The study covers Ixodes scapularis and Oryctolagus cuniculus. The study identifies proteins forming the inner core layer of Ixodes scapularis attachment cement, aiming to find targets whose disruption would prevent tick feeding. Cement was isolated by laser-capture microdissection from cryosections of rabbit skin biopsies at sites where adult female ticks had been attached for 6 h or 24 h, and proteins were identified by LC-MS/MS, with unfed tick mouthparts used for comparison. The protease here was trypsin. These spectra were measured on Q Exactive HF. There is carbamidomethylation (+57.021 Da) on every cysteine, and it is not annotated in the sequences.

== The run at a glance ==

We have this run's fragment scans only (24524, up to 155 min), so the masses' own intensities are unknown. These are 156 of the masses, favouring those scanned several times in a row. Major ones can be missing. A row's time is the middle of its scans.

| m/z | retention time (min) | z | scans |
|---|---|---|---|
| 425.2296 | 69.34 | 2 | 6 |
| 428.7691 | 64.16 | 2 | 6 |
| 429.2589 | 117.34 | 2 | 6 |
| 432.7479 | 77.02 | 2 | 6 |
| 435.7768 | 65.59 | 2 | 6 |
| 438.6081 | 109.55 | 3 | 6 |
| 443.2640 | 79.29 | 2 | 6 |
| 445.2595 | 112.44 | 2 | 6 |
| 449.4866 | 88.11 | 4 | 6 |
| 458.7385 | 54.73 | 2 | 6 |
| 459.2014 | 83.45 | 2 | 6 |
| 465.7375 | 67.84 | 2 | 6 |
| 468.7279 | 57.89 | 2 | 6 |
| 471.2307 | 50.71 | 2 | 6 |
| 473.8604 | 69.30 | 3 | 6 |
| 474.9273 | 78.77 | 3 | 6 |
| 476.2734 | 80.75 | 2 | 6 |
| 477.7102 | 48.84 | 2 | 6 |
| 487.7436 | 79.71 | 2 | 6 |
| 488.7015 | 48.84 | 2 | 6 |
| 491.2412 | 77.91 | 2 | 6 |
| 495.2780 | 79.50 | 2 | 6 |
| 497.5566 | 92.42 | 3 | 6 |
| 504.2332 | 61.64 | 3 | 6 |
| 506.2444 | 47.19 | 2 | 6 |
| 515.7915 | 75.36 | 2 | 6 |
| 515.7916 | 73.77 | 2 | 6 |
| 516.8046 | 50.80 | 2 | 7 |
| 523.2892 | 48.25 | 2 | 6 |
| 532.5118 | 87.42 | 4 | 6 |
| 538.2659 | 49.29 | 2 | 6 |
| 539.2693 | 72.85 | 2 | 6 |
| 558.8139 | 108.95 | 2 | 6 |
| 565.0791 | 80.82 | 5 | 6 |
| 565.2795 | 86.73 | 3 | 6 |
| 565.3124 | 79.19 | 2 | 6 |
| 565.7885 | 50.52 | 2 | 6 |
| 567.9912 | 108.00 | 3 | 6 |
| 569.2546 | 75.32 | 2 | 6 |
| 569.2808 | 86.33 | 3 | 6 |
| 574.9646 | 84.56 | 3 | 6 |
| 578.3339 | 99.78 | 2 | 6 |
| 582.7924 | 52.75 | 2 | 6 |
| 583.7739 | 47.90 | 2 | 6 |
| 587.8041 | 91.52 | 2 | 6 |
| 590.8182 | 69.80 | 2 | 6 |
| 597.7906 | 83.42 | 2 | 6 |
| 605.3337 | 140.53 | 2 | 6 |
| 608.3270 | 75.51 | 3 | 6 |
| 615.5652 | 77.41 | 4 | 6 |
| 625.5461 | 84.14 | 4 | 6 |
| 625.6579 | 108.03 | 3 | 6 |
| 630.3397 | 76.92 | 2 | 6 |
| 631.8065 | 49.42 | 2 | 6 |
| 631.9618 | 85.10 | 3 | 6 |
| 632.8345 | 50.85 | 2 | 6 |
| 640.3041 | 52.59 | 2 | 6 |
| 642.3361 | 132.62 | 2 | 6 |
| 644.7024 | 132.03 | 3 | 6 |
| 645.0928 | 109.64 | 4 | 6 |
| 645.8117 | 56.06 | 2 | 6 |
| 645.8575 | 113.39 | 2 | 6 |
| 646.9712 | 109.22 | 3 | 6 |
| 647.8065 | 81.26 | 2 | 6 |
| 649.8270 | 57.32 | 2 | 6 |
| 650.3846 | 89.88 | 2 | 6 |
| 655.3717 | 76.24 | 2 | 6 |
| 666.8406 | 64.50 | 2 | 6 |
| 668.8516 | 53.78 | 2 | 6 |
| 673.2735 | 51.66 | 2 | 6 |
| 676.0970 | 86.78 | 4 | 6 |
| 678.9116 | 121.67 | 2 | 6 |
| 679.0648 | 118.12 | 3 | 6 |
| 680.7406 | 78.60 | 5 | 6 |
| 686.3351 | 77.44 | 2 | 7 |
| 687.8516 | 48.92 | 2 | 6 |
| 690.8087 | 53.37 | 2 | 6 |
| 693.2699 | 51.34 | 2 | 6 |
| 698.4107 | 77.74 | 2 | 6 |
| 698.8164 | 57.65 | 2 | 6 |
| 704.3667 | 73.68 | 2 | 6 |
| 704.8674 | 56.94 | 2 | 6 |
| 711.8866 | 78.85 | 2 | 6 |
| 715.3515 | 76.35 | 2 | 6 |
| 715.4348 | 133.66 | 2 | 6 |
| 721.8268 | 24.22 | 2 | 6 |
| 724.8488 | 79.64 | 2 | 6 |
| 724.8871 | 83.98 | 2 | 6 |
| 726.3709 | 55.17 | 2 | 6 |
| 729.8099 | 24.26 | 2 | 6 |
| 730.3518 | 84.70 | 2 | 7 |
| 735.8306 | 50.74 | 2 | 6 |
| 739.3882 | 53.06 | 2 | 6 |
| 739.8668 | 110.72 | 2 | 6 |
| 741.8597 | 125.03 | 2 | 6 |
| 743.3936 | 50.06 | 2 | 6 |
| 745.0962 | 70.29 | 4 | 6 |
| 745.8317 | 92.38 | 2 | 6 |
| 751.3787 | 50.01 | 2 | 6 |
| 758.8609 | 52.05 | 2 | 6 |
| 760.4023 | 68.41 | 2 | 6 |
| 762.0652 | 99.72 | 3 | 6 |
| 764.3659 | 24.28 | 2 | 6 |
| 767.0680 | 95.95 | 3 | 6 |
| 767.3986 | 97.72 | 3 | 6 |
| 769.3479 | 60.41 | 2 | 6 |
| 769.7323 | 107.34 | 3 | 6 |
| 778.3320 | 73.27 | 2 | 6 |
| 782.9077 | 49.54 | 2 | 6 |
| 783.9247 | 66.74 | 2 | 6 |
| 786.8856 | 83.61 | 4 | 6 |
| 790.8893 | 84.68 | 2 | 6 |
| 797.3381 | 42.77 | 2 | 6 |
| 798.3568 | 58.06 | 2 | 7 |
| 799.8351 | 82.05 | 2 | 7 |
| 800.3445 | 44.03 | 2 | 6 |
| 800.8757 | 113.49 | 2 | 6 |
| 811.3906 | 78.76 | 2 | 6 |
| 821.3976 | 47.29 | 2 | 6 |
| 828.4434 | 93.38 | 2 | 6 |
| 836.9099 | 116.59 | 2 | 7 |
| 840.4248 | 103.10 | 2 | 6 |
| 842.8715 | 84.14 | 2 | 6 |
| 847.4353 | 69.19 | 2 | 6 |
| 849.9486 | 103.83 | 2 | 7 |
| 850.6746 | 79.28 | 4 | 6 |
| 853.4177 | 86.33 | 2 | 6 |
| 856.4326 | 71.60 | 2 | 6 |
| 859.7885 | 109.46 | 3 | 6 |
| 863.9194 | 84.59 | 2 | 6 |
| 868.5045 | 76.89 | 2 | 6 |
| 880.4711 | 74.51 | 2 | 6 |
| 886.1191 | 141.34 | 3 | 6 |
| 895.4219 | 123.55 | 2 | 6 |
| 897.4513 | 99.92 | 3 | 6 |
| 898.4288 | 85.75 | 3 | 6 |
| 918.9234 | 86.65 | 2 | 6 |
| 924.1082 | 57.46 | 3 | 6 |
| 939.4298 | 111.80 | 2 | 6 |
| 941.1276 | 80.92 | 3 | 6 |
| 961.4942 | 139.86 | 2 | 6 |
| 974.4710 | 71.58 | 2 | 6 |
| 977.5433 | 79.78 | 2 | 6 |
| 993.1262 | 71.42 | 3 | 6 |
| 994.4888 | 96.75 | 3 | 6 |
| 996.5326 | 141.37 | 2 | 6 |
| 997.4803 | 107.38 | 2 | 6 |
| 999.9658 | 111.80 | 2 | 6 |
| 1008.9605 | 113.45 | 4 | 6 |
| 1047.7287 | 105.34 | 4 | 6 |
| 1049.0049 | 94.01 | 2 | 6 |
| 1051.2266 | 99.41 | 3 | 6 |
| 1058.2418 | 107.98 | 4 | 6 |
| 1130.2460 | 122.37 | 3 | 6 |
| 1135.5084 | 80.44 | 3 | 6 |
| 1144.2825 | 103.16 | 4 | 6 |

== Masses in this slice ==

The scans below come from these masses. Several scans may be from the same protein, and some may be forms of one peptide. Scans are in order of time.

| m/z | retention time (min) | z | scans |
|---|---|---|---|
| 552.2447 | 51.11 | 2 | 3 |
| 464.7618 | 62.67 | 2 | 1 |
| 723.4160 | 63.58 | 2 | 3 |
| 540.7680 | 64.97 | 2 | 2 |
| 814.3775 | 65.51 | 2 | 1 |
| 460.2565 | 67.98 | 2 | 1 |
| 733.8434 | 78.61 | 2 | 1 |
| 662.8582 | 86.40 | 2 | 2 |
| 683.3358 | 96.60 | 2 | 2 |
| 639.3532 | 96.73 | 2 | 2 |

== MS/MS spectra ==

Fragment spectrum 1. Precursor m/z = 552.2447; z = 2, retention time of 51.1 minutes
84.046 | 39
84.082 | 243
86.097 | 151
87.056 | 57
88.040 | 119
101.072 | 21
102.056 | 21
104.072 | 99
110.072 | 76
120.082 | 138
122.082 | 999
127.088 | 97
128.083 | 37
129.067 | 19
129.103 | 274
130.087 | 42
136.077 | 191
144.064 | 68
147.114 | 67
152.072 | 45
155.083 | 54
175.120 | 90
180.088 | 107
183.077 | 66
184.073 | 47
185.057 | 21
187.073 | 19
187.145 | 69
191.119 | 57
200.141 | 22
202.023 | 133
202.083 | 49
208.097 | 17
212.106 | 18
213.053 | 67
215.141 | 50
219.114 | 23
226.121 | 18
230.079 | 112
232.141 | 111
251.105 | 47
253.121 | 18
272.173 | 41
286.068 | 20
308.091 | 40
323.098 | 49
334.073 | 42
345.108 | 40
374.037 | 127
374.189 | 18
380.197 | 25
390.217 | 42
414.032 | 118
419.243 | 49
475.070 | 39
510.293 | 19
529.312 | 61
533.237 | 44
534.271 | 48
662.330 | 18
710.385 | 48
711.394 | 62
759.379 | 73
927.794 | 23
Candidate sequences:
#1 NDDPQDFPR: 99%
Source protein: Secreted protein (8023952, B7P385)
Fragment ions:
84.046 | 39 = imm Q-17
84.082 | 243 = unassigned
86.097 | 151 = unassigned
87.056 | 57 = a1
88.040 | 119 = imm D
101.072 | 21 = imm Q
102.056 | 21 = unassigned
104.072 | 99 = unassigned
110.072 | 76 = unassigned
120.082 | 138 = imm F
122.082 | 999 = unassigned
127.088 | 97 = unassigned
128.083 | 37 = unassigned
129.067 | 19 = unassigned
129.103 | 274 = unassigned
130.087 | 42 = unassigned
136.077 | 191 = unassigned
144.064 | 68 = unassigned
147.114 | 67 = unassigned
152.072 | 45 = unassigned
155.083 | 54 = unassigned
175.120 | 90 = y1
180.088 | 107 = unassigned
183.077 | 66 = unassigned
184.073 | 47 = unassigned
185.057 | 21 = unassigned
187.073 | 19 = unassigned
187.145 | 69 = unassigned
191.119 | 57 = unassigned
200.141 | 22 = unassigned
202.023 | 133 = unassigned
202.083 | 49 = a2
208.097 | 17 = unassigned
212.106 | 18 = unassigned
213.053 | 67 = b2-17
215.141 | 50 = unassigned
219.114 | 23 = unassigned
226.121 | 18 = unassigned
230.079 | 112 = b2
232.141 | 111 = unassigned
251.105 | 47 = unassigned
253.121 | 18 = unassigned
272.173 | 41 = y2
286.068 | 20 = unassigned
308.091 | 40 = unassigned
323.098 | 49 = unassigned
334.073 | 42 = unassigned
345.108 | 40 = b3
374.037 | 127 = unassigned
374.189 | 18 = unassigned
380.197 | 25 = y6^2
390.217 | 42 = unassigned
414.032 | 118 = unassigned
419.243 | 49 = y3
475.070 | 39 = unassigned
510.293 | 19 = unassigned
529.312 | 61 = unassigned
533.237 | 44 = unassigned
534.271 | 48 = y4
662.330 | 18 = y5
710.385 | 48 = unassigned
711.394 | 62 = unassigned
759.379 | 73 = y6
927.794 | 23 = unassigned

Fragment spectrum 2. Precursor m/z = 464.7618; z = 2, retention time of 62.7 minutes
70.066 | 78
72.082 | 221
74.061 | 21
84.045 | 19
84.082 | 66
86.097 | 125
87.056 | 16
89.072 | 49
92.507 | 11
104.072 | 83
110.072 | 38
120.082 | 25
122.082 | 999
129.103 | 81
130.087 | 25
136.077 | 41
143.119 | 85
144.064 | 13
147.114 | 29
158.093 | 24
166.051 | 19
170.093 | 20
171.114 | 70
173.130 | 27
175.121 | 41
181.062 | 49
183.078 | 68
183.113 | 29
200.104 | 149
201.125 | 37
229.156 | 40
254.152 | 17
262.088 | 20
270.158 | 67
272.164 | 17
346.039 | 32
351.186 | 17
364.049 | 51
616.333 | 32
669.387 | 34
Candidate sequences:
#1 AQLPDLSGK: 90%
Source protein: Secreted protein (8023952, B7P385)
Fragment ions:
70.066 | 78 = imm P
72.082 | 221 = unassigned
74.061 | 21 = unassigned
84.045 | 19 = imm Q-17
84.082 | 66 = imm K-17
86.097 | 125 = imm L/I
87.056 | 16 = unassigned
89.072 | 49 = unassigned
92.507 | 11 = unassigned
104.072 | 83 = unassigned
110.072 | 38 = unassigned
120.082 | 25 = unassigned
122.082 | 999 = unassigned
129.103 | 81 = y1-18
130.087 | 25 = y1-17
136.077 | 41 = unassigned
143.119 | 85 = unassigned
144.064 | 13 = unassigned
147.114 | 29 = y1
158.093 | 24 = unassigned
166.051 | 19 = unassigned
170.093 | 20 = unassigned
171.114 | 70 = unassigned
173.130 | 27 = unassigned
175.121 | 41 = unassigned
181.062 | 49 = unassigned
183.078 | 68 = b2-17
183.113 | 29 = unassigned
200.104 | 149 = b2
201.125 | 37 = unassigned
229.156 | 40 = unassigned
254.152 | 17 = unassigned
262.088 | 20 = unassigned
270.158 | 67 = unassigned
272.164 | 17 = unassigned
346.039 | 32 = unassigned
351.186 | 17 = unassigned
364.049 | 51 = unassigned
616.333 | 32 = y6
669.387 | 34 = unassigned

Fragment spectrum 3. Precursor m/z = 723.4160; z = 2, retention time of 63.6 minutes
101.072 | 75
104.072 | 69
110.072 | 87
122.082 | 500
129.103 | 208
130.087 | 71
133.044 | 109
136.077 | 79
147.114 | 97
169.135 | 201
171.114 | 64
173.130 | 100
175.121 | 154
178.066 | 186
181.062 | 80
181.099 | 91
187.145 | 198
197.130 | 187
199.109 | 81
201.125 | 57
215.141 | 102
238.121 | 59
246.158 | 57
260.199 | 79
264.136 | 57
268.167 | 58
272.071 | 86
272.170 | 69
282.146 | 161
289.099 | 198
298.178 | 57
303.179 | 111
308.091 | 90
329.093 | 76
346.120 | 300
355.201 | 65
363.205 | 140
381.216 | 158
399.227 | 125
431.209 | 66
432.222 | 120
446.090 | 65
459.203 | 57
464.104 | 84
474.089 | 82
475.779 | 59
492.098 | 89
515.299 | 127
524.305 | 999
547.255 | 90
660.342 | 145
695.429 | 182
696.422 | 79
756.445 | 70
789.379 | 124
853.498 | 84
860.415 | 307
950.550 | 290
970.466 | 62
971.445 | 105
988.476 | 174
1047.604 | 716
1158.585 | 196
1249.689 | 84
Candidate sequences:
#1 VPTTPPGTPVGAVPR: 99%
Source protein: Smoothelin domain-containing protein (IscW_ISCW014890, B7QHI5)
Fragment ions:
101.072 | 75 = unassigned
104.072 | 69 = unassigned
110.072 | 87 = unassigned
122.082 | 500 = unassigned
129.103 | 208 = unassigned
130.087 | 71 = unassigned
133.044 | 109 = unassigned
136.077 | 79 = unassigned
147.114 | 97 = unassigned
169.135 | 201 = a2
171.114 | 64 = unassigned
173.130 | 100 = unassigned
175.121 | 154 = y1
178.066 | 186 = unassigned
181.062 | 80 = unassigned
181.099 | 91 = unassigned
187.145 | 198 = unassigned
197.130 | 187 = b2
199.109 | 81 = unassigned
201.125 | 57 = unassigned
215.141 | 102 = unassigned
238.121 | 59 = unassigned
246.158 | 57 = unassigned
260.199 | 79 = unassigned
264.136 | 57 = unassigned
268.167 | 58 = internal AVP
272.071 | 86 = unassigned
272.170 | 69 = unassigned
282.146 | 161 = unassigned
289.099 | 198 = unassigned
298.178 | 57 = b3
303.179 | 111 = unassigned
308.091 | 90 = unassigned
329.093 | 76 = unassigned
346.120 | 300 = unassigned
355.201 | 65 = internal GTPV
363.205 | 140 = unassigned
381.216 | 158 = b4-18
399.227 | 125 = b4
431.209 | 66 = unassigned
432.222 | 120 = unassigned
446.090 | 65 = unassigned
459.203 | 57 = unassigned
464.104 | 84 = unassigned
474.089 | 82 = unassigned
475.779 | 59 = y10^2
492.098 | 89 = unassigned
515.299 | 127 = y11-18^2
524.305 | 999 = y11^2
547.255 | 90 = unassigned
660.342 | 145 = unassigned
695.429 | 182 = y7
696.422 | 79 = unassigned
756.445 | 70 = unassigned
789.379 | 124 = unassigned
853.498 | 84 = y9
860.415 | 307 = unassigned
950.550 | 290 = y10
970.466 | 62 = unassigned
971.445 | 105 = unassigned
988.476 | 174 = unassigned
1047.604 | 716 = y11
1158.585 | 196 = unassigned
1249.689 | 84 = y13
Another precursor seems to contribute: CQGLQAELDEQR, charge 2, m/z 723.84; its peaks: b2 289.099, y2 303.179, b3 346.120, y3 432.222, b4 459.203, y4 547.255, y5 660.342, y6 789.379, y7 860.415, y8 988.476, y10 1158.585

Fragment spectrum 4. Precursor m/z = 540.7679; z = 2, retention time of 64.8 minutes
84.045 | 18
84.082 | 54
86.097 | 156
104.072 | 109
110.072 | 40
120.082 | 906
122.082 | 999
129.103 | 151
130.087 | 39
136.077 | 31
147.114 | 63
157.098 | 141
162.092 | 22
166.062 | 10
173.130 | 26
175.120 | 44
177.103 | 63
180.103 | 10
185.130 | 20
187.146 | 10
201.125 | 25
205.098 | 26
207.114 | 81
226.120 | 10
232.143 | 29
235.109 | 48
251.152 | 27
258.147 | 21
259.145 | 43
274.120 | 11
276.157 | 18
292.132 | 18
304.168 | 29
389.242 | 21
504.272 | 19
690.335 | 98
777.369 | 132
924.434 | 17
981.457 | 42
Candidate sequences:
#1 VGFSGEDLEK: 99%
Source protein: Secreted protein (8023952, B7P385)
Fragment ions:
84.045 | 18 = imm E-18
84.082 | 54 = imm K-17
86.097 | 156 = imm L/I
104.072 | 109 = unassigned
110.072 | 40 = unassigned
120.082 | 906 = imm F
122.082 | 999 = unassigned
129.103 | 151 = a2
130.087 | 39 = y1-17
136.077 | 31 = unassigned
147.114 | 63 = y1
157.098 | 141 = b2
162.092 | 22 = unassigned
166.062 | 10 = unassigned
173.130 | 26 = unassigned
175.120 | 44 = unassigned
177.103 | 63 = internal GF-28
180.103 | 10 = unassigned
185.130 | 20 = unassigned
187.146 | 10 = unassigned
201.125 | 25 = unassigned
205.098 | 26 = internal GF
207.114 | 81 = internal FS-28
226.120 | 10 = unassigned
232.143 | 29 = unassigned
235.109 | 48 = internal FS
251.152 | 27 = unassigned
258.147 | 21 = y2-18
259.145 | 43 = unassigned
274.120 | 11 = internal GFS-18
276.157 | 18 = y2
292.132 | 18 = internal GFS
304.168 | 29 = b3
389.242 | 21 = y3
504.272 | 19 = y4
690.335 | 98 = y6
777.369 | 132 = y7
924.434 | 17 = y8
981.457 | 42 = y9

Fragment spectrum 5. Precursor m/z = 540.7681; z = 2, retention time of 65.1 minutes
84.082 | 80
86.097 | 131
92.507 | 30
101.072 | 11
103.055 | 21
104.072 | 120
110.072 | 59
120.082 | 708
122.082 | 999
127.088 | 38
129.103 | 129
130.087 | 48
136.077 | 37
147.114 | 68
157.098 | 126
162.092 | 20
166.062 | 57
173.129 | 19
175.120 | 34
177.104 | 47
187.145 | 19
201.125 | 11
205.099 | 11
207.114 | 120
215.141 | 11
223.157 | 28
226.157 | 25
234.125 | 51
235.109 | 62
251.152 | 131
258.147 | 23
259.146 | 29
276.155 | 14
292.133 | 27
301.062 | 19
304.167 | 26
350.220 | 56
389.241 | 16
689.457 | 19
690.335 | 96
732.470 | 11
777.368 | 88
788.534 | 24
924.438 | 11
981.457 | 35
The same precursor as scan 4 and at about the same time. Shared peaks include scan 4's b3, y1, y2, y3, y6, y7, y8 and y9.
Candidate sequences:
#1 VGFSGEDLEK: 99%
Source protein: Secreted protein (8023952, B7P385)
Fragment ions:
84.082 | 80 = imm K-17
86.097 | 131 = imm L/I
92.507 | 30 = unassigned
101.072 | 11 = unassigned
103.055 | 21 = unassigned
104.072 | 120 = unassigned
110.072 | 59 = unassigned
120.082 | 708 = imm F
122.082 | 999 = unassigned
127.088 | 38 = unassigned
129.103 | 129 = a2
130.087 | 48 = y1-17
136.077 | 37 = unassigned
147.114 | 68 = y1
157.098 | 126 = b2
162.092 | 20 = unassigned
166.062 | 57 = unassigned
173.129 | 19 = unassigned
175.120 | 34 = unassigned
177.104 | 47 = internal GF-28
187.145 | 19 = unassigned
201.125 | 11 = unassigned
205.099 | 11 = internal GF
207.114 | 120 = internal FS-28
215.141 | 11 = unassigned
223.157 | 28 = unassigned
226.157 | 25 = unassigned
234.125 | 51 = unassigned
235.109 | 62 = internal FS
251.152 | 131 = unassigned
258.147 | 23 = y2-18
259.146 | 29 = unassigned
276.155 | 14 = y2
292.133 | 27 = internal GFS
301.062 | 19 = unassigned
304.167 | 26 = b3
350.220 | 56 = unassigned
389.241 | 16 = y3
689.457 | 19 = unassigned
690.335 | 96 = y6
732.470 | 11 = unassigned
777.368 | 88 = y7
788.534 | 24 = unassigned
924.438 | 11 = y8
981.457 | 35 = y9

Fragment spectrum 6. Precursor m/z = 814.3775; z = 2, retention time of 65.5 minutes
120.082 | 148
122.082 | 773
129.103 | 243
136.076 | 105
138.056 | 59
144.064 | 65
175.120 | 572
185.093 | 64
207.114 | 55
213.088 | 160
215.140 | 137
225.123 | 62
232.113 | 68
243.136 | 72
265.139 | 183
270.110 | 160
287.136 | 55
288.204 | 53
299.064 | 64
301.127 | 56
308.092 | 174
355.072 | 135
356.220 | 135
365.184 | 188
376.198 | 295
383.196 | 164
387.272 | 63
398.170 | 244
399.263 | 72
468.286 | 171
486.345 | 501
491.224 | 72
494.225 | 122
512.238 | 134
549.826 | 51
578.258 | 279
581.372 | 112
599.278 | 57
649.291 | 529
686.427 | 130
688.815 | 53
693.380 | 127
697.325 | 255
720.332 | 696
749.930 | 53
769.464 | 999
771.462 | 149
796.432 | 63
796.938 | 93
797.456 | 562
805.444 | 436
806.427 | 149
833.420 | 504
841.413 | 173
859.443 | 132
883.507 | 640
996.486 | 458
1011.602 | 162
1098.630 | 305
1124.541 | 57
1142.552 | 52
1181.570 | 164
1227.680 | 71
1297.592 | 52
Candidate sequences:
#1 FSPDGQYLAASDSNR: 99%
Source protein: Putative wd40 repeat stress protein/actin (A0A4D5RZD0)
Fragment ions:
120.082 | 148 = imm F
122.082 | 773 = unassigned
129.103 | 243 = unassigned
136.076 | 105 = imm Y
138.056 | 59 = unassigned
144.064 | 65 = unassigned
175.120 | 572 = y1
185.093 | 64 = unassigned
207.114 | 55 = a2
213.088 | 160 = unassigned
215.140 | 137 = unassigned
225.123 | 62 = unassigned
232.113 | 68 = unassigned
243.136 | 72 = unassigned
265.139 | 183 = unassigned
270.110 | 160 = internal PDG
287.136 | 55 = unassigned
288.204 | 53 = unassigned
299.064 | 64 = unassigned
301.127 | 56 = unassigned
308.092 | 174 = unassigned
355.072 | 135 = unassigned
356.220 | 135 = unassigned
365.184 | 188 = unassigned
376.198 | 295 = y3
383.196 | 164 = unassigned
387.272 | 63 = unassigned
398.170 | 244 = internal PDGQ
399.263 | 72 = unassigned
468.286 | 171 = unassigned
486.345 | 501 = unassigned
491.224 | 72 = y4
494.225 | 122 = unassigned
512.238 | 134 = unassigned
549.826 | 51 = unassigned
578.258 | 279 = y5
581.372 | 112 = unassigned
599.278 | 57 = unassigned
649.291 | 529 = y6
686.427 | 130 = unassigned
688.815 | 53 = y13-17^2
693.380 | 127 = unassigned
697.325 | 255 = y13^2
720.332 | 696 = y7
749.930 | 53 = unassigned
769.464 | 999 = unassigned
771.462 | 149 = unassigned
796.432 | 63 = unassigned
796.938 | 93 = unassigned
797.456 | 562 = unassigned
805.444 | 436 = unassigned
806.427 | 149 = unassigned
833.420 | 504 = y8
841.413 | 173 = unassigned
859.443 | 132 = unassigned
883.507 | 640 = unassigned
996.486 | 458 = y9
1011.602 | 162 = unassigned
1098.630 | 305 = unassigned
1124.541 | 57 = y10
1142.552 | 52 = unassigned
1181.570 | 164 = y11
1227.680 | 71 = unassigned
1297.592 | 52 = unassigned

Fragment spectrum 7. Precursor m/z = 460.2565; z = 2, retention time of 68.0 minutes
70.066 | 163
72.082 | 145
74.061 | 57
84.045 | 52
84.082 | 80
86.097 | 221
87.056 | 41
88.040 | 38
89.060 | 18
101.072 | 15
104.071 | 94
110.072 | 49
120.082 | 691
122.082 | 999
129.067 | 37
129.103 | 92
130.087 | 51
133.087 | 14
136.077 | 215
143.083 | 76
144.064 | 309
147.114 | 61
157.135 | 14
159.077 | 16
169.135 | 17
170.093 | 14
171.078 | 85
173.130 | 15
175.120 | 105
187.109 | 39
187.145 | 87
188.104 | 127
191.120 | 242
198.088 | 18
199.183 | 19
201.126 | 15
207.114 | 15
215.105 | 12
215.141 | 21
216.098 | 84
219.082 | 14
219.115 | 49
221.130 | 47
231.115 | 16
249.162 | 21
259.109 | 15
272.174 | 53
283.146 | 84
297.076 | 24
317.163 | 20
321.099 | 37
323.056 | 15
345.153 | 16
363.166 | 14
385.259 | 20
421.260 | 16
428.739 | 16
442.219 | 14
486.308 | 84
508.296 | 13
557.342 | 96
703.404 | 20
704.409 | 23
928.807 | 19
Candidate sequences:
#1 NTFATLPR: 99%
Source protein: Putative wd40 repeat stress protein/actin (A0A4D5RZD0)
Fragment ions:
70.066 | 163 = imm P
72.082 | 145 = unassigned
74.061 | 57 = imm T
84.045 | 52 = unassigned
84.082 | 80 = unassigned
86.097 | 221 = imm L/I
87.056 | 41 = a1
88.040 | 38 = unassigned
89.060 | 18 = unassigned
101.072 | 15 = unassigned
104.071 | 94 = unassigned
110.072 | 49 = unassigned
120.082 | 691 = imm F
122.082 | 999 = unassigned
129.067 | 37 = unassigned
129.103 | 92 = unassigned
130.087 | 51 = unassigned
133.087 | 14 = unassigned
136.077 | 215 = unassigned
143.083 | 76 = unassigned
144.064 | 309 = unassigned
147.114 | 61 = unassigned
157.135 | 14 = unassigned
159.077 | 16 = unassigned
169.135 | 17 = unassigned
170.093 | 14 = unassigned
171.078 | 85 = unassigned
173.130 | 15 = unassigned
175.120 | 105 = y1
187.109 | 39 = unassigned
187.145 | 87 = unassigned
188.104 | 127 = a2
191.120 | 242 = unassigned
198.088 | 18 = b2-18
199.183 | 19 = unassigned
201.126 | 15 = unassigned
207.114 | 15 = unassigned
215.105 | 12 = unassigned
215.141 | 21 = unassigned
216.098 | 84 = b2
219.082 | 14 = unassigned
219.115 | 49 = unassigned
221.130 | 47 = unassigned
231.115 | 16 = unassigned
249.162 | 21 = unassigned
259.109 | 15 = unassigned
272.174 | 53 = y2
283.146 | 84 = unassigned
297.076 | 24 = unassigned
317.163 | 20 = unassigned
321.099 | 37 = unassigned
323.056 | 15 = unassigned
345.153 | 16 = b3-18
363.166 | 14 = b3
385.259 | 20 = y3
421.260 | 16 = unassigned
428.739 | 16 = unassigned
442.219 | 14 = unassigned
486.308 | 84 = y4
508.296 | 13 = unassigned
557.342 | 96 = y5
703.404 | 20 = unassigned
704.409 | 23 = y6
928.807 | 19 = unassigned

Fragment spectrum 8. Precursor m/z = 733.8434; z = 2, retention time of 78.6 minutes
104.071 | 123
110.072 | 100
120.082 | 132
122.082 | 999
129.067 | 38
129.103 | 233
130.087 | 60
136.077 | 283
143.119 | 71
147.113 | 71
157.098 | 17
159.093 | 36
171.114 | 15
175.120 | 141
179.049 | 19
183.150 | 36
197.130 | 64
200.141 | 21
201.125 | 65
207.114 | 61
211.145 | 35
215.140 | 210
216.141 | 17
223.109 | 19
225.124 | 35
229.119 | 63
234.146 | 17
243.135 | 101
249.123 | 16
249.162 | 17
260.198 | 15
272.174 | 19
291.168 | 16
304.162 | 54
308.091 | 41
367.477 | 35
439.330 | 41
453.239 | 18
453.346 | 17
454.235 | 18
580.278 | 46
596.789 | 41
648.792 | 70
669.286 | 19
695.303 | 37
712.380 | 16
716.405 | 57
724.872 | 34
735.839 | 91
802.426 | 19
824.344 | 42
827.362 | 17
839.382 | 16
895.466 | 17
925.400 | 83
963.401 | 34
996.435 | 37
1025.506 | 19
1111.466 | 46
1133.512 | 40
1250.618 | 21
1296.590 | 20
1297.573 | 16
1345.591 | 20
Candidate sequences:
#1 EILDATEDFEER: 99%
Source protein: Smoothelin domain-containing protein (IscW_ISCW014890, B7QHI5)
Fragment ions:
104.071 | 123 = unassigned
110.072 | 100 = unassigned
120.082 | 132 = imm F
122.082 | 999 = unassigned
129.067 | 38 = unassigned
129.103 | 233 = unassigned
130.087 | 60 = unassigned
136.077 | 283 = unassigned
143.119 | 71 = unassigned
147.113 | 71 = unassigned
157.098 | 17 = unassigned
159.093 | 36 = unassigned
171.114 | 15 = unassigned
175.120 | 141 = y1
179.049 | 19 = unassigned
183.150 | 36 = unassigned
197.130 | 64 = unassigned
200.141 | 21 = unassigned
201.125 | 65 = unassigned
207.114 | 61 = unassigned
211.145 | 35 = unassigned
215.140 | 210 = a2
216.141 | 17 = unassigned
223.109 | 19 = unassigned
225.124 | 35 = b2-18
229.119 | 63 = unassigned
234.146 | 17 = unassigned
243.135 | 101 = b2
249.123 | 16 = unassigned
249.162 | 17 = unassigned
260.198 | 15 = unassigned
272.174 | 19 = unassigned
291.168 | 16 = unassigned
304.162 | 54 = y2
308.091 | 41 = unassigned
367.477 | 35 = unassigned
439.330 | 41 = unassigned
453.239 | 18 = b4-18
453.346 | 17 = unassigned
454.235 | 18 = unassigned
580.278 | 46 = y4
596.789 | 41 = unassigned
648.792 | 70 = unassigned
669.286 | 19 = unassigned
695.303 | 37 = y5
712.380 | 16 = unassigned
716.405 | 57 = unassigned
724.872 | 34 = unassigned
735.839 | 91 = unassigned
802.426 | 19 = unassigned
824.344 | 42 = y6
827.362 | 17 = unassigned
839.382 | 16 = unassigned
895.466 | 17 = unassigned
925.400 | 83 = y7
963.401 | 34 = unassigned
996.435 | 37 = y8
1025.506 | 19 = unassigned
1111.466 | 46 = y9
1133.512 | 40 = unassigned
1250.618 | 21 = unassigned
1296.590 | 20 = unassigned
1297.573 | 16 = unassigned
1345.591 | 20 = unassigned

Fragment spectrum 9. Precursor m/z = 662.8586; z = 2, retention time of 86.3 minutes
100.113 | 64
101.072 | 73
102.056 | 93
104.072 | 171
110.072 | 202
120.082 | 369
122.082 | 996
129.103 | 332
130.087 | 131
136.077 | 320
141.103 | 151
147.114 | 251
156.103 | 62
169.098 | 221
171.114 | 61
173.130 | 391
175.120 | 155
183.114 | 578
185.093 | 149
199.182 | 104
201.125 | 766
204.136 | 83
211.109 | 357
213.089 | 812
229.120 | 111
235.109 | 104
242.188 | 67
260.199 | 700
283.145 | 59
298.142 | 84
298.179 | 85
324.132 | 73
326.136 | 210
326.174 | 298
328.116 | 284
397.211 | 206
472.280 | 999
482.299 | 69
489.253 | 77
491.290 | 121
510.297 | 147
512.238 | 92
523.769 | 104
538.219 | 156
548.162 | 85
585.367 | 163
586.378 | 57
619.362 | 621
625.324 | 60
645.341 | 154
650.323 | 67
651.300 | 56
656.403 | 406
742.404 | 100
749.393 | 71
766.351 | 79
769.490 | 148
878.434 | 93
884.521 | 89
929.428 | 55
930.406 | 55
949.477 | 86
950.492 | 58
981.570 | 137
Candidate sequences:
#1 EVDPDIAIPDIK: 99%
Source protein: Secreted protein (8023952, B7P385)
Fragment ions:
100.113 | 64 = unassigned
101.072 | 73 = unassigned
102.056 | 93 = a1
104.072 | 171 = unassigned
110.072 | 202 = unassigned
120.082 | 369 = unassigned
122.082 | 996 = unassigned
129.103 | 332 = y1-18
130.087 | 131 = y1-17
136.077 | 320 = unassigned
141.103 | 151 = unassigned
147.114 | 251 = y1
156.103 | 62 = unassigned
169.098 | 221 = unassigned
171.114 | 61 = unassigned
173.130 | 391 = unassigned
175.120 | 155 = unassigned
183.114 | 578 = unassigned
185.093 | 149 = unassigned
199.182 | 104 = unassigned
201.125 | 766 = a2
204.136 | 83 = unassigned
211.109 | 357 = b2-18
213.089 | 812 = unassigned
229.120 | 111 = b2
235.109 | 104 = unassigned
242.188 | 67 = y2-18
260.199 | 700 = y2
283.145 | 59 = unassigned
298.142 | 84 = unassigned
298.179 | 85 = unassigned
324.132 | 73 = unassigned
326.136 | 210 = b3-18
326.174 | 298 = internal PDI
328.116 | 284 = internal DPD
397.211 | 206 = internal PDIA
472.280 | 999 = y4
482.299 | 69 = unassigned
489.253 | 77 = unassigned
491.290 | 121 = y9^2
510.297 | 147 = internal PDIAI
512.238 | 92 = unassigned
523.769 | 104 = unassigned
538.219 | 156 = b5-18
548.162 | 85 = unassigned
585.367 | 163 = y5
586.378 | 57 = unassigned
619.362 | 621 = unassigned
625.324 | 60 = unassigned
645.341 | 154 = unassigned
650.323 | 67 = unassigned
651.300 | 56 = b6-18
656.403 | 406 = y6
742.404 | 100 = unassigned
749.393 | 71 = unassigned
766.351 | 79 = unassigned
769.490 | 148 = y7
878.434 | 93 = unassigned
884.521 | 89 = y8
929.428 | 55 = unassigned
930.406 | 55 = unassigned
949.477 | 86 = unassigned
950.492 | 58 = b9
981.570 | 137 = y9
Another precursor seems to contribute: RPFLNGGVTPAEVDTMVGK, charge 3, m/z 663.35; its peaks: y2 204.136, y6 650.323, b7 742.404, y7 749.393, y8 878.434, y9 949.477

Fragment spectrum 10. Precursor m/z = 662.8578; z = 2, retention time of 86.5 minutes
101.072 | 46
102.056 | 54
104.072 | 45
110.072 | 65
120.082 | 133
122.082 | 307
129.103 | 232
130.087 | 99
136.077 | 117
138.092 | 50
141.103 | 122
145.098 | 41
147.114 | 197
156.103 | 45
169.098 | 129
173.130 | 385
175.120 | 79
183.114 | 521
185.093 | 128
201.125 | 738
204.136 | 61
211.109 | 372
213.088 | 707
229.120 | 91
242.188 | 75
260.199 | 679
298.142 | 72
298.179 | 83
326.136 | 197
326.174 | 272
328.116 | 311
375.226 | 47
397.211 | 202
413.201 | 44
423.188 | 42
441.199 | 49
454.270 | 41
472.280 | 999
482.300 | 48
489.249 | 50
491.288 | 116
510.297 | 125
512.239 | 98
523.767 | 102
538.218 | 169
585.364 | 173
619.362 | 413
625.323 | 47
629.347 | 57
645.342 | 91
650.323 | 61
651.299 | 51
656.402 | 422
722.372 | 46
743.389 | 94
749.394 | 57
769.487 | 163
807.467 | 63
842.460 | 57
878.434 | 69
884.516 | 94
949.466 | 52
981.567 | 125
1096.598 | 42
The same precursor as scan 9 and at about the same time. Shared peaks include scan 9's y2, y4, y5, y6, y7, y8, y9 and y9^2.
Candidate sequences:
#1 EVDPDIAIPDIK: 99%
Source protein: Secreted protein (8023952, B7P385)
Fragment ions:
101.072 | 46 = unassigned
102.056 | 54 = a1
104.072 | 45 = unassigned
110.072 | 65 = unassigned
120.082 | 133 = unassigned
122.082 | 307 = unassigned
129.103 | 232 = y1-18
130.087 | 99 = y1-17
136.077 | 117 = unassigned
138.092 | 50 = unassigned
141.103 | 122 = unassigned
145.098 | 41 = unassigned
147.114 | 197 = y1
156.103 | 45 = unassigned
169.098 | 129 = unassigned
173.130 | 385 = unassigned
175.120 | 79 = unassigned
183.114 | 521 = unassigned
185.093 | 128 = internal DP-28
201.125 | 738 = a2
204.136 | 61 = unassigned
211.109 | 372 = b2-18
213.088 | 707 = internal DP
229.120 | 91 = b2
242.188 | 75 = y2-18
260.199 | 679 = y2
298.142 | 72 = unassigned
298.179 | 83 = unassigned
326.136 | 197 = b3-18
326.174 | 272 = internal PDI
328.116 | 311 = internal DPD
375.226 | 47 = y3
397.211 | 202 = internal PDIA
413.201 | 44 = unassigned
423.188 | 42 = b4-18
441.199 | 49 = b4
454.270 | 41 = y4-18
472.280 | 999 = y4
482.300 | 48 = unassigned
489.249 | 50 = unassigned
491.288 | 116 = y9^2
510.297 | 125 = internal PDIAI
512.239 | 98 = unassigned
523.767 | 102 = unassigned
538.218 | 169 = b5-18
585.364 | 173 = y5
619.362 | 413 = unassigned
625.323 | 47 = unassigned
629.347 | 57 = unassigned
645.342 | 91 = unassigned
650.323 | 61 = unassigned
651.299 | 51 = b6-18
656.402 | 422 = y6
722.372 | 46 = unassigned
743.389 | 94 = unassigned
749.394 | 57 = unassigned
769.487 | 163 = y7
807.467 | 63 = unassigned
842.460 | 57 = unassigned
878.434 | 69 = unassigned
884.516 | 94 = y8
949.466 | 52 = unassigned
981.567 | 125 = y9
1096.598 | 42 = y10
Another precursor seems to contribute: RPFLNGGVTPAEVDTMVGK, charge 3, m/z 663.35; its peaks: y2 204.136, y6 650.323, y7 749.394, y8 878.434, y9 949.466

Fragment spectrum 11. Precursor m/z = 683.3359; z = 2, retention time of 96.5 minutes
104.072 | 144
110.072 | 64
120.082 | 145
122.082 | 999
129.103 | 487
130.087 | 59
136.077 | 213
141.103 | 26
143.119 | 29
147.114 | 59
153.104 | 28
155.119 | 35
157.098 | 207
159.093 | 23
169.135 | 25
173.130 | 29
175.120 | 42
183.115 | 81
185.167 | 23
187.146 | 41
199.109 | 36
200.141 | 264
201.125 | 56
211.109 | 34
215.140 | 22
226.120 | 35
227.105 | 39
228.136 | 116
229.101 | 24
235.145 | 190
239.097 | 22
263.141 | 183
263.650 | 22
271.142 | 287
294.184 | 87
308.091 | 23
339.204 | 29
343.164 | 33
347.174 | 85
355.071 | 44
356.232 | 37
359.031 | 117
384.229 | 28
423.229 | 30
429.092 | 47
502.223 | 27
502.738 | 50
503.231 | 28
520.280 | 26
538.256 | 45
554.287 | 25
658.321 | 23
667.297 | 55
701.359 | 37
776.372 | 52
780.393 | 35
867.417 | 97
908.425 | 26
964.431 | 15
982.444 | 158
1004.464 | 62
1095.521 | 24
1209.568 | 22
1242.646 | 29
Candidate sequences:
#1 GVNLDSLEDEFK: 99%
Source protein: Smoothelin domain-containing protein (IscW_ISCW014890, B7QHI5)
Fragment ions:
104.072 | 144 = unassigned
110.072 | 64 = unassigned
120.082 | 145 = imm F
122.082 | 999 = unassigned
129.103 | 487 = a2
130.087 | 59 = y1-17
136.077 | 213 = unassigned
141.103 | 26 = unassigned
143.119 | 29 = unassigned
147.114 | 59 = y1
153.104 | 28 = unassigned
155.119 | 35 = unassigned
157.098 | 207 = b2
159.093 | 23 = unassigned
169.135 | 25 = unassigned
173.130 | 29 = unassigned
175.120 | 42 = unassigned
183.115 | 81 = unassigned
185.167 | 23 = unassigned
187.146 | 41 = unassigned
199.109 | 36 = unassigned
200.141 | 264 = unassigned
201.125 | 56 = unassigned
211.109 | 34 = unassigned
215.140 | 22 = unassigned
226.120 | 35 = unassigned
227.105 | 39 = unassigned
228.136 | 116 = unassigned
229.101 | 24 = unassigned
235.145 | 190 = unassigned
239.097 | 22 = unassigned
263.141 | 183 = unassigned
263.650 | 22 = unassigned
271.142 | 287 = b3
294.184 | 87 = y2
308.091 | 23 = unassigned
339.204 | 29 = unassigned
343.164 | 33 = internal NLD
347.174 | 85 = unassigned
355.071 | 44 = unassigned
356.232 | 37 = a4
359.031 | 117 = unassigned
384.229 | 28 = b4
423.229 | 30 = y3
429.092 | 47 = unassigned
502.223 | 27 = unassigned
502.738 | 50 = unassigned
503.231 | 28 = unassigned
520.280 | 26 = unassigned
538.256 | 45 = y4
554.287 | 25 = unassigned
658.321 | 23 = unassigned
667.297 | 55 = y5
701.359 | 37 = unassigned
776.372 | 52 = unassigned
780.393 | 35 = y6
867.417 | 97 = y7
908.425 | 26 = unassigned
964.431 | 15 = y8-18
982.444 | 158 = y8
1004.464 | 62 = unassigned
1095.521 | 24 = y9
1209.568 | 22 = y10
1242.646 | 29 = unassigned

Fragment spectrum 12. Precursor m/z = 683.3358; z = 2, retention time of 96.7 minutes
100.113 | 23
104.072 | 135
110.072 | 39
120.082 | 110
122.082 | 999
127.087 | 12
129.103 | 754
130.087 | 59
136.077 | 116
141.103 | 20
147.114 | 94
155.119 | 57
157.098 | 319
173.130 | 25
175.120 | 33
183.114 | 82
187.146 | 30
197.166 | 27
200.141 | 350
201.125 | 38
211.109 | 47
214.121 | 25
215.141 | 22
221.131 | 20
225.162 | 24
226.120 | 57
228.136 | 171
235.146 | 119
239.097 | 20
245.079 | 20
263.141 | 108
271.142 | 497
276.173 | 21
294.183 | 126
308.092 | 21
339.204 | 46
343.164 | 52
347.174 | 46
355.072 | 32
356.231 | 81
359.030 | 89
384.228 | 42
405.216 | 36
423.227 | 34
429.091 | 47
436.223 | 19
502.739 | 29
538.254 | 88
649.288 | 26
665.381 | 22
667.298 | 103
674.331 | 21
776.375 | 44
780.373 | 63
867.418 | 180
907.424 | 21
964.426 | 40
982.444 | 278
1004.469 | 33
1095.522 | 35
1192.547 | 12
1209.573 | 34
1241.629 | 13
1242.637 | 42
The same precursor as scan 11 and at about the same time. Recurring here: scan 11's y2, y3, y4, y5, y7, y8, y9 and y10.
Candidate sequences:
#1 GVNLDSLEDEFK: 99%
Source protein: Smoothelin domain-containing protein (IscW_ISCW014890, B7QHI5)
Fragment ions:
100.113 | 23 = unassigned
104.072 | 135 = unassigned
110.072 | 39 = unassigned
120.082 | 110 = imm F
122.082 | 999 = unassigned
127.087 | 12 = unassigned
129.103 | 754 = a2
130.087 | 59 = y1-17
136.077 | 116 = unassigned
141.103 | 20 = unassigned
147.114 | 94 = y1
155.119 | 57 = unassigned
157.098 | 319 = b2
173.130 | 25 = internal SL-28
175.120 | 33 = unassigned
183.114 | 82 = internal SL-18
187.146 | 30 = unassigned
197.166 | 27 = unassigned
200.141 | 350 = internal NL-28
201.125 | 38 = internal SL
211.109 | 47 = unassigned
214.121 | 25 = internal VN
215.141 | 22 = unassigned
221.131 | 20 = unassigned
225.162 | 24 = unassigned
226.120 | 57 = unassigned
228.136 | 171 = internal NL
235.146 | 119 = unassigned
239.097 | 20 = unassigned
245.079 | 20 = internal ED
263.141 | 108 = unassigned
271.142 | 497 = b3
276.173 | 21 = y2-18
294.183 | 126 = y2
308.092 | 21 = unassigned
339.204 | 46 = unassigned
343.164 | 52 = internal NLD
347.174 | 46 = unassigned
355.072 | 32 = unassigned
356.231 | 81 = a4
359.030 | 89 = unassigned
384.228 | 42 = b4
405.216 | 36 = y3-18
423.227 | 34 = y3
429.091 | 47 = unassigned
436.223 | 19 = unassigned
502.739 | 29 = unassigned
538.254 | 88 = y4
649.288 | 26 = y5-18
665.381 | 22 = unassigned
667.298 | 103 = y5
674.331 | 21 = precursor-18^2
776.375 | 44 = unassigned
780.373 | 63 = unassigned
867.418 | 180 = y7
907.424 | 21 = unassigned
964.426 | 40 = y8-18
982.444 | 278 = y8
1004.469 | 33 = unassigned
1095.522 | 35 = y9
1192.547 | 12 = y10-17
1209.573 | 34 = y10
1241.629 | 13 = unassigned
1242.637 | 42 = unassigned

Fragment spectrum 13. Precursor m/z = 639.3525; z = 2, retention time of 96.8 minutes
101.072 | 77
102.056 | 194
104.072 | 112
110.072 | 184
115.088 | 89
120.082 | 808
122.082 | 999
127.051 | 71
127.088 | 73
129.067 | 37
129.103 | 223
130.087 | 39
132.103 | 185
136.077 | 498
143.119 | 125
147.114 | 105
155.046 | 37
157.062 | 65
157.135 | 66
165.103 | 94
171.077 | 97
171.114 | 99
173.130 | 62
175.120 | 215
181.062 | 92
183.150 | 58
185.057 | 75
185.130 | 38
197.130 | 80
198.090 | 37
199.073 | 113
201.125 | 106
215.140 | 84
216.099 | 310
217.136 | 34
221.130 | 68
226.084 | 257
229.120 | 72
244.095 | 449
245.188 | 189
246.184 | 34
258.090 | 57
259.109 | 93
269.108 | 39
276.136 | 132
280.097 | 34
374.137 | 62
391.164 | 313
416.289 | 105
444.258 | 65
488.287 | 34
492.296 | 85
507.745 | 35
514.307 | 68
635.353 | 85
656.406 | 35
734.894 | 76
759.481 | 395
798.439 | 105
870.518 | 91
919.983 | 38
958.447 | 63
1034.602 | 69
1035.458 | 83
Candidate sequences:
#1 NEFQPFVGIVK: 99%
Source protein: Putative wd40 repeat stress protein/actin (A0A4D5RZD0)
Fragment ions:
101.072 | 77 = imm Q
102.056 | 194 = imm E
104.072 | 112 = unassigned
110.072 | 184 = unassigned
115.088 | 89 = unassigned
120.082 | 808 = imm F
122.082 | 999 = unassigned
127.051 | 71 = unassigned
127.088 | 73 = unassigned
129.067 | 37 = unassigned
129.103 | 223 = y1-18
130.087 | 39 = y1-17
132.103 | 185 = unassigned
136.077 | 498 = unassigned
143.119 | 125 = unassigned
147.114 | 105 = y1
155.046 | 37 = unassigned
157.062 | 65 = unassigned
157.135 | 66 = unassigned
165.103 | 94 = unassigned
171.077 | 97 = unassigned
171.114 | 99 = unassigned
173.130 | 62 = unassigned
175.120 | 215 = unassigned
181.062 | 92 = unassigned
183.150 | 58 = unassigned
185.057 | 75 = unassigned
185.130 | 38 = unassigned
197.130 | 80 = unassigned
198.090 | 37 = unassigned
199.073 | 113 = unassigned
201.125 | 106 = unassigned
215.140 | 84 = unassigned
216.099 | 310 = a2
217.136 | 34 = unassigned
221.130 | 68 = unassigned
226.084 | 257 = b2-18
229.120 | 72 = unassigned
244.095 | 449 = b2
245.188 | 189 = unassigned
246.184 | 34 = y2
258.090 | 57 = unassigned
259.109 | 93 = unassigned
269.108 | 39 = unassigned
276.136 | 132 = unassigned
280.097 | 34 = unassigned
374.137 | 62 = b3-17
391.164 | 313 = b3
416.289 | 105 = y4
444.258 | 65 = unassigned
488.287 | 34 = unassigned
492.296 | 85 = unassigned
507.745 | 35 = unassigned
514.307 | 68 = internal PFVGI
635.353 | 85 = unassigned
656.406 | 35 = unassigned
734.894 | 76 = unassigned
759.481 | 395 = y7
798.439 | 105 = unassigned
870.518 | 91 = y8-17
919.983 | 38 = unassigned
958.447 | 63 = unassigned
1034.602 | 69 = y9
1035.458 | 83 = unassigned

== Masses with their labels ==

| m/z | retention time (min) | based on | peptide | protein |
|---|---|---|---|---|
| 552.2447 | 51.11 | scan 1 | NDDPQDFPR | Secreted protein (B7P385) |
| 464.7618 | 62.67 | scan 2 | AQLPDLSGK | Secreted protein (B7P385) |
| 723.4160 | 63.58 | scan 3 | VPTTPPGTPVGAVPR | Smoothelin domain-containing protein (B7QHI5) |
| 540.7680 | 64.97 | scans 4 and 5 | VGFSGEDLEK | Secreted protein (B7P385) |
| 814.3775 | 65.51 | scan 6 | FSPDGQYLAASDSNR | Putative wd40 repeat stress protein/actin (A0A4D5RZD0) |
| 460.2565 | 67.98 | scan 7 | NTFATLPR | Putative wd40 repeat stress protein/actin (A0A4D5RZD0) |
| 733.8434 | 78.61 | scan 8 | EILDATEDFEER | Smoothelin domain-containing protein (B7QHI5) |
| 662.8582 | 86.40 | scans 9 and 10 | EVDPDIAIPDIK | Secreted protein (B7P385) |
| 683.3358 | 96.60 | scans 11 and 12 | GVNLDSLEDEFK | Smoothelin domain-containing protein (B7QHI5) |
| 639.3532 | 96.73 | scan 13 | NEFQPFVGIVK | Putative wd40 repeat stress protein/actin (A0A4D5RZD0) |

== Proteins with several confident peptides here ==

- Scans 1, 2, 4, 5, 9 and 10: 4 peptides of Secreted protein (8023952, B7P385). These scans cover residues 39-47, 65-76, 82-90 and 109-118 of its 138 residues.
- Scans 3, 8, 11 and 12: 3 peptides of Smoothelin domain-containing protein (IscW_ISCW014890, B7QHI5). These scans cover residues 14-25, 28-39 and 205-219 of its 311 residues.
- Scans 6, 7 and 13: 3 peptides of Putative wd40 repeat stress protein/actin (A0A4D5RZD0). These scans cover residues 7-14, 96-106 and 491-505 of its 602 residues.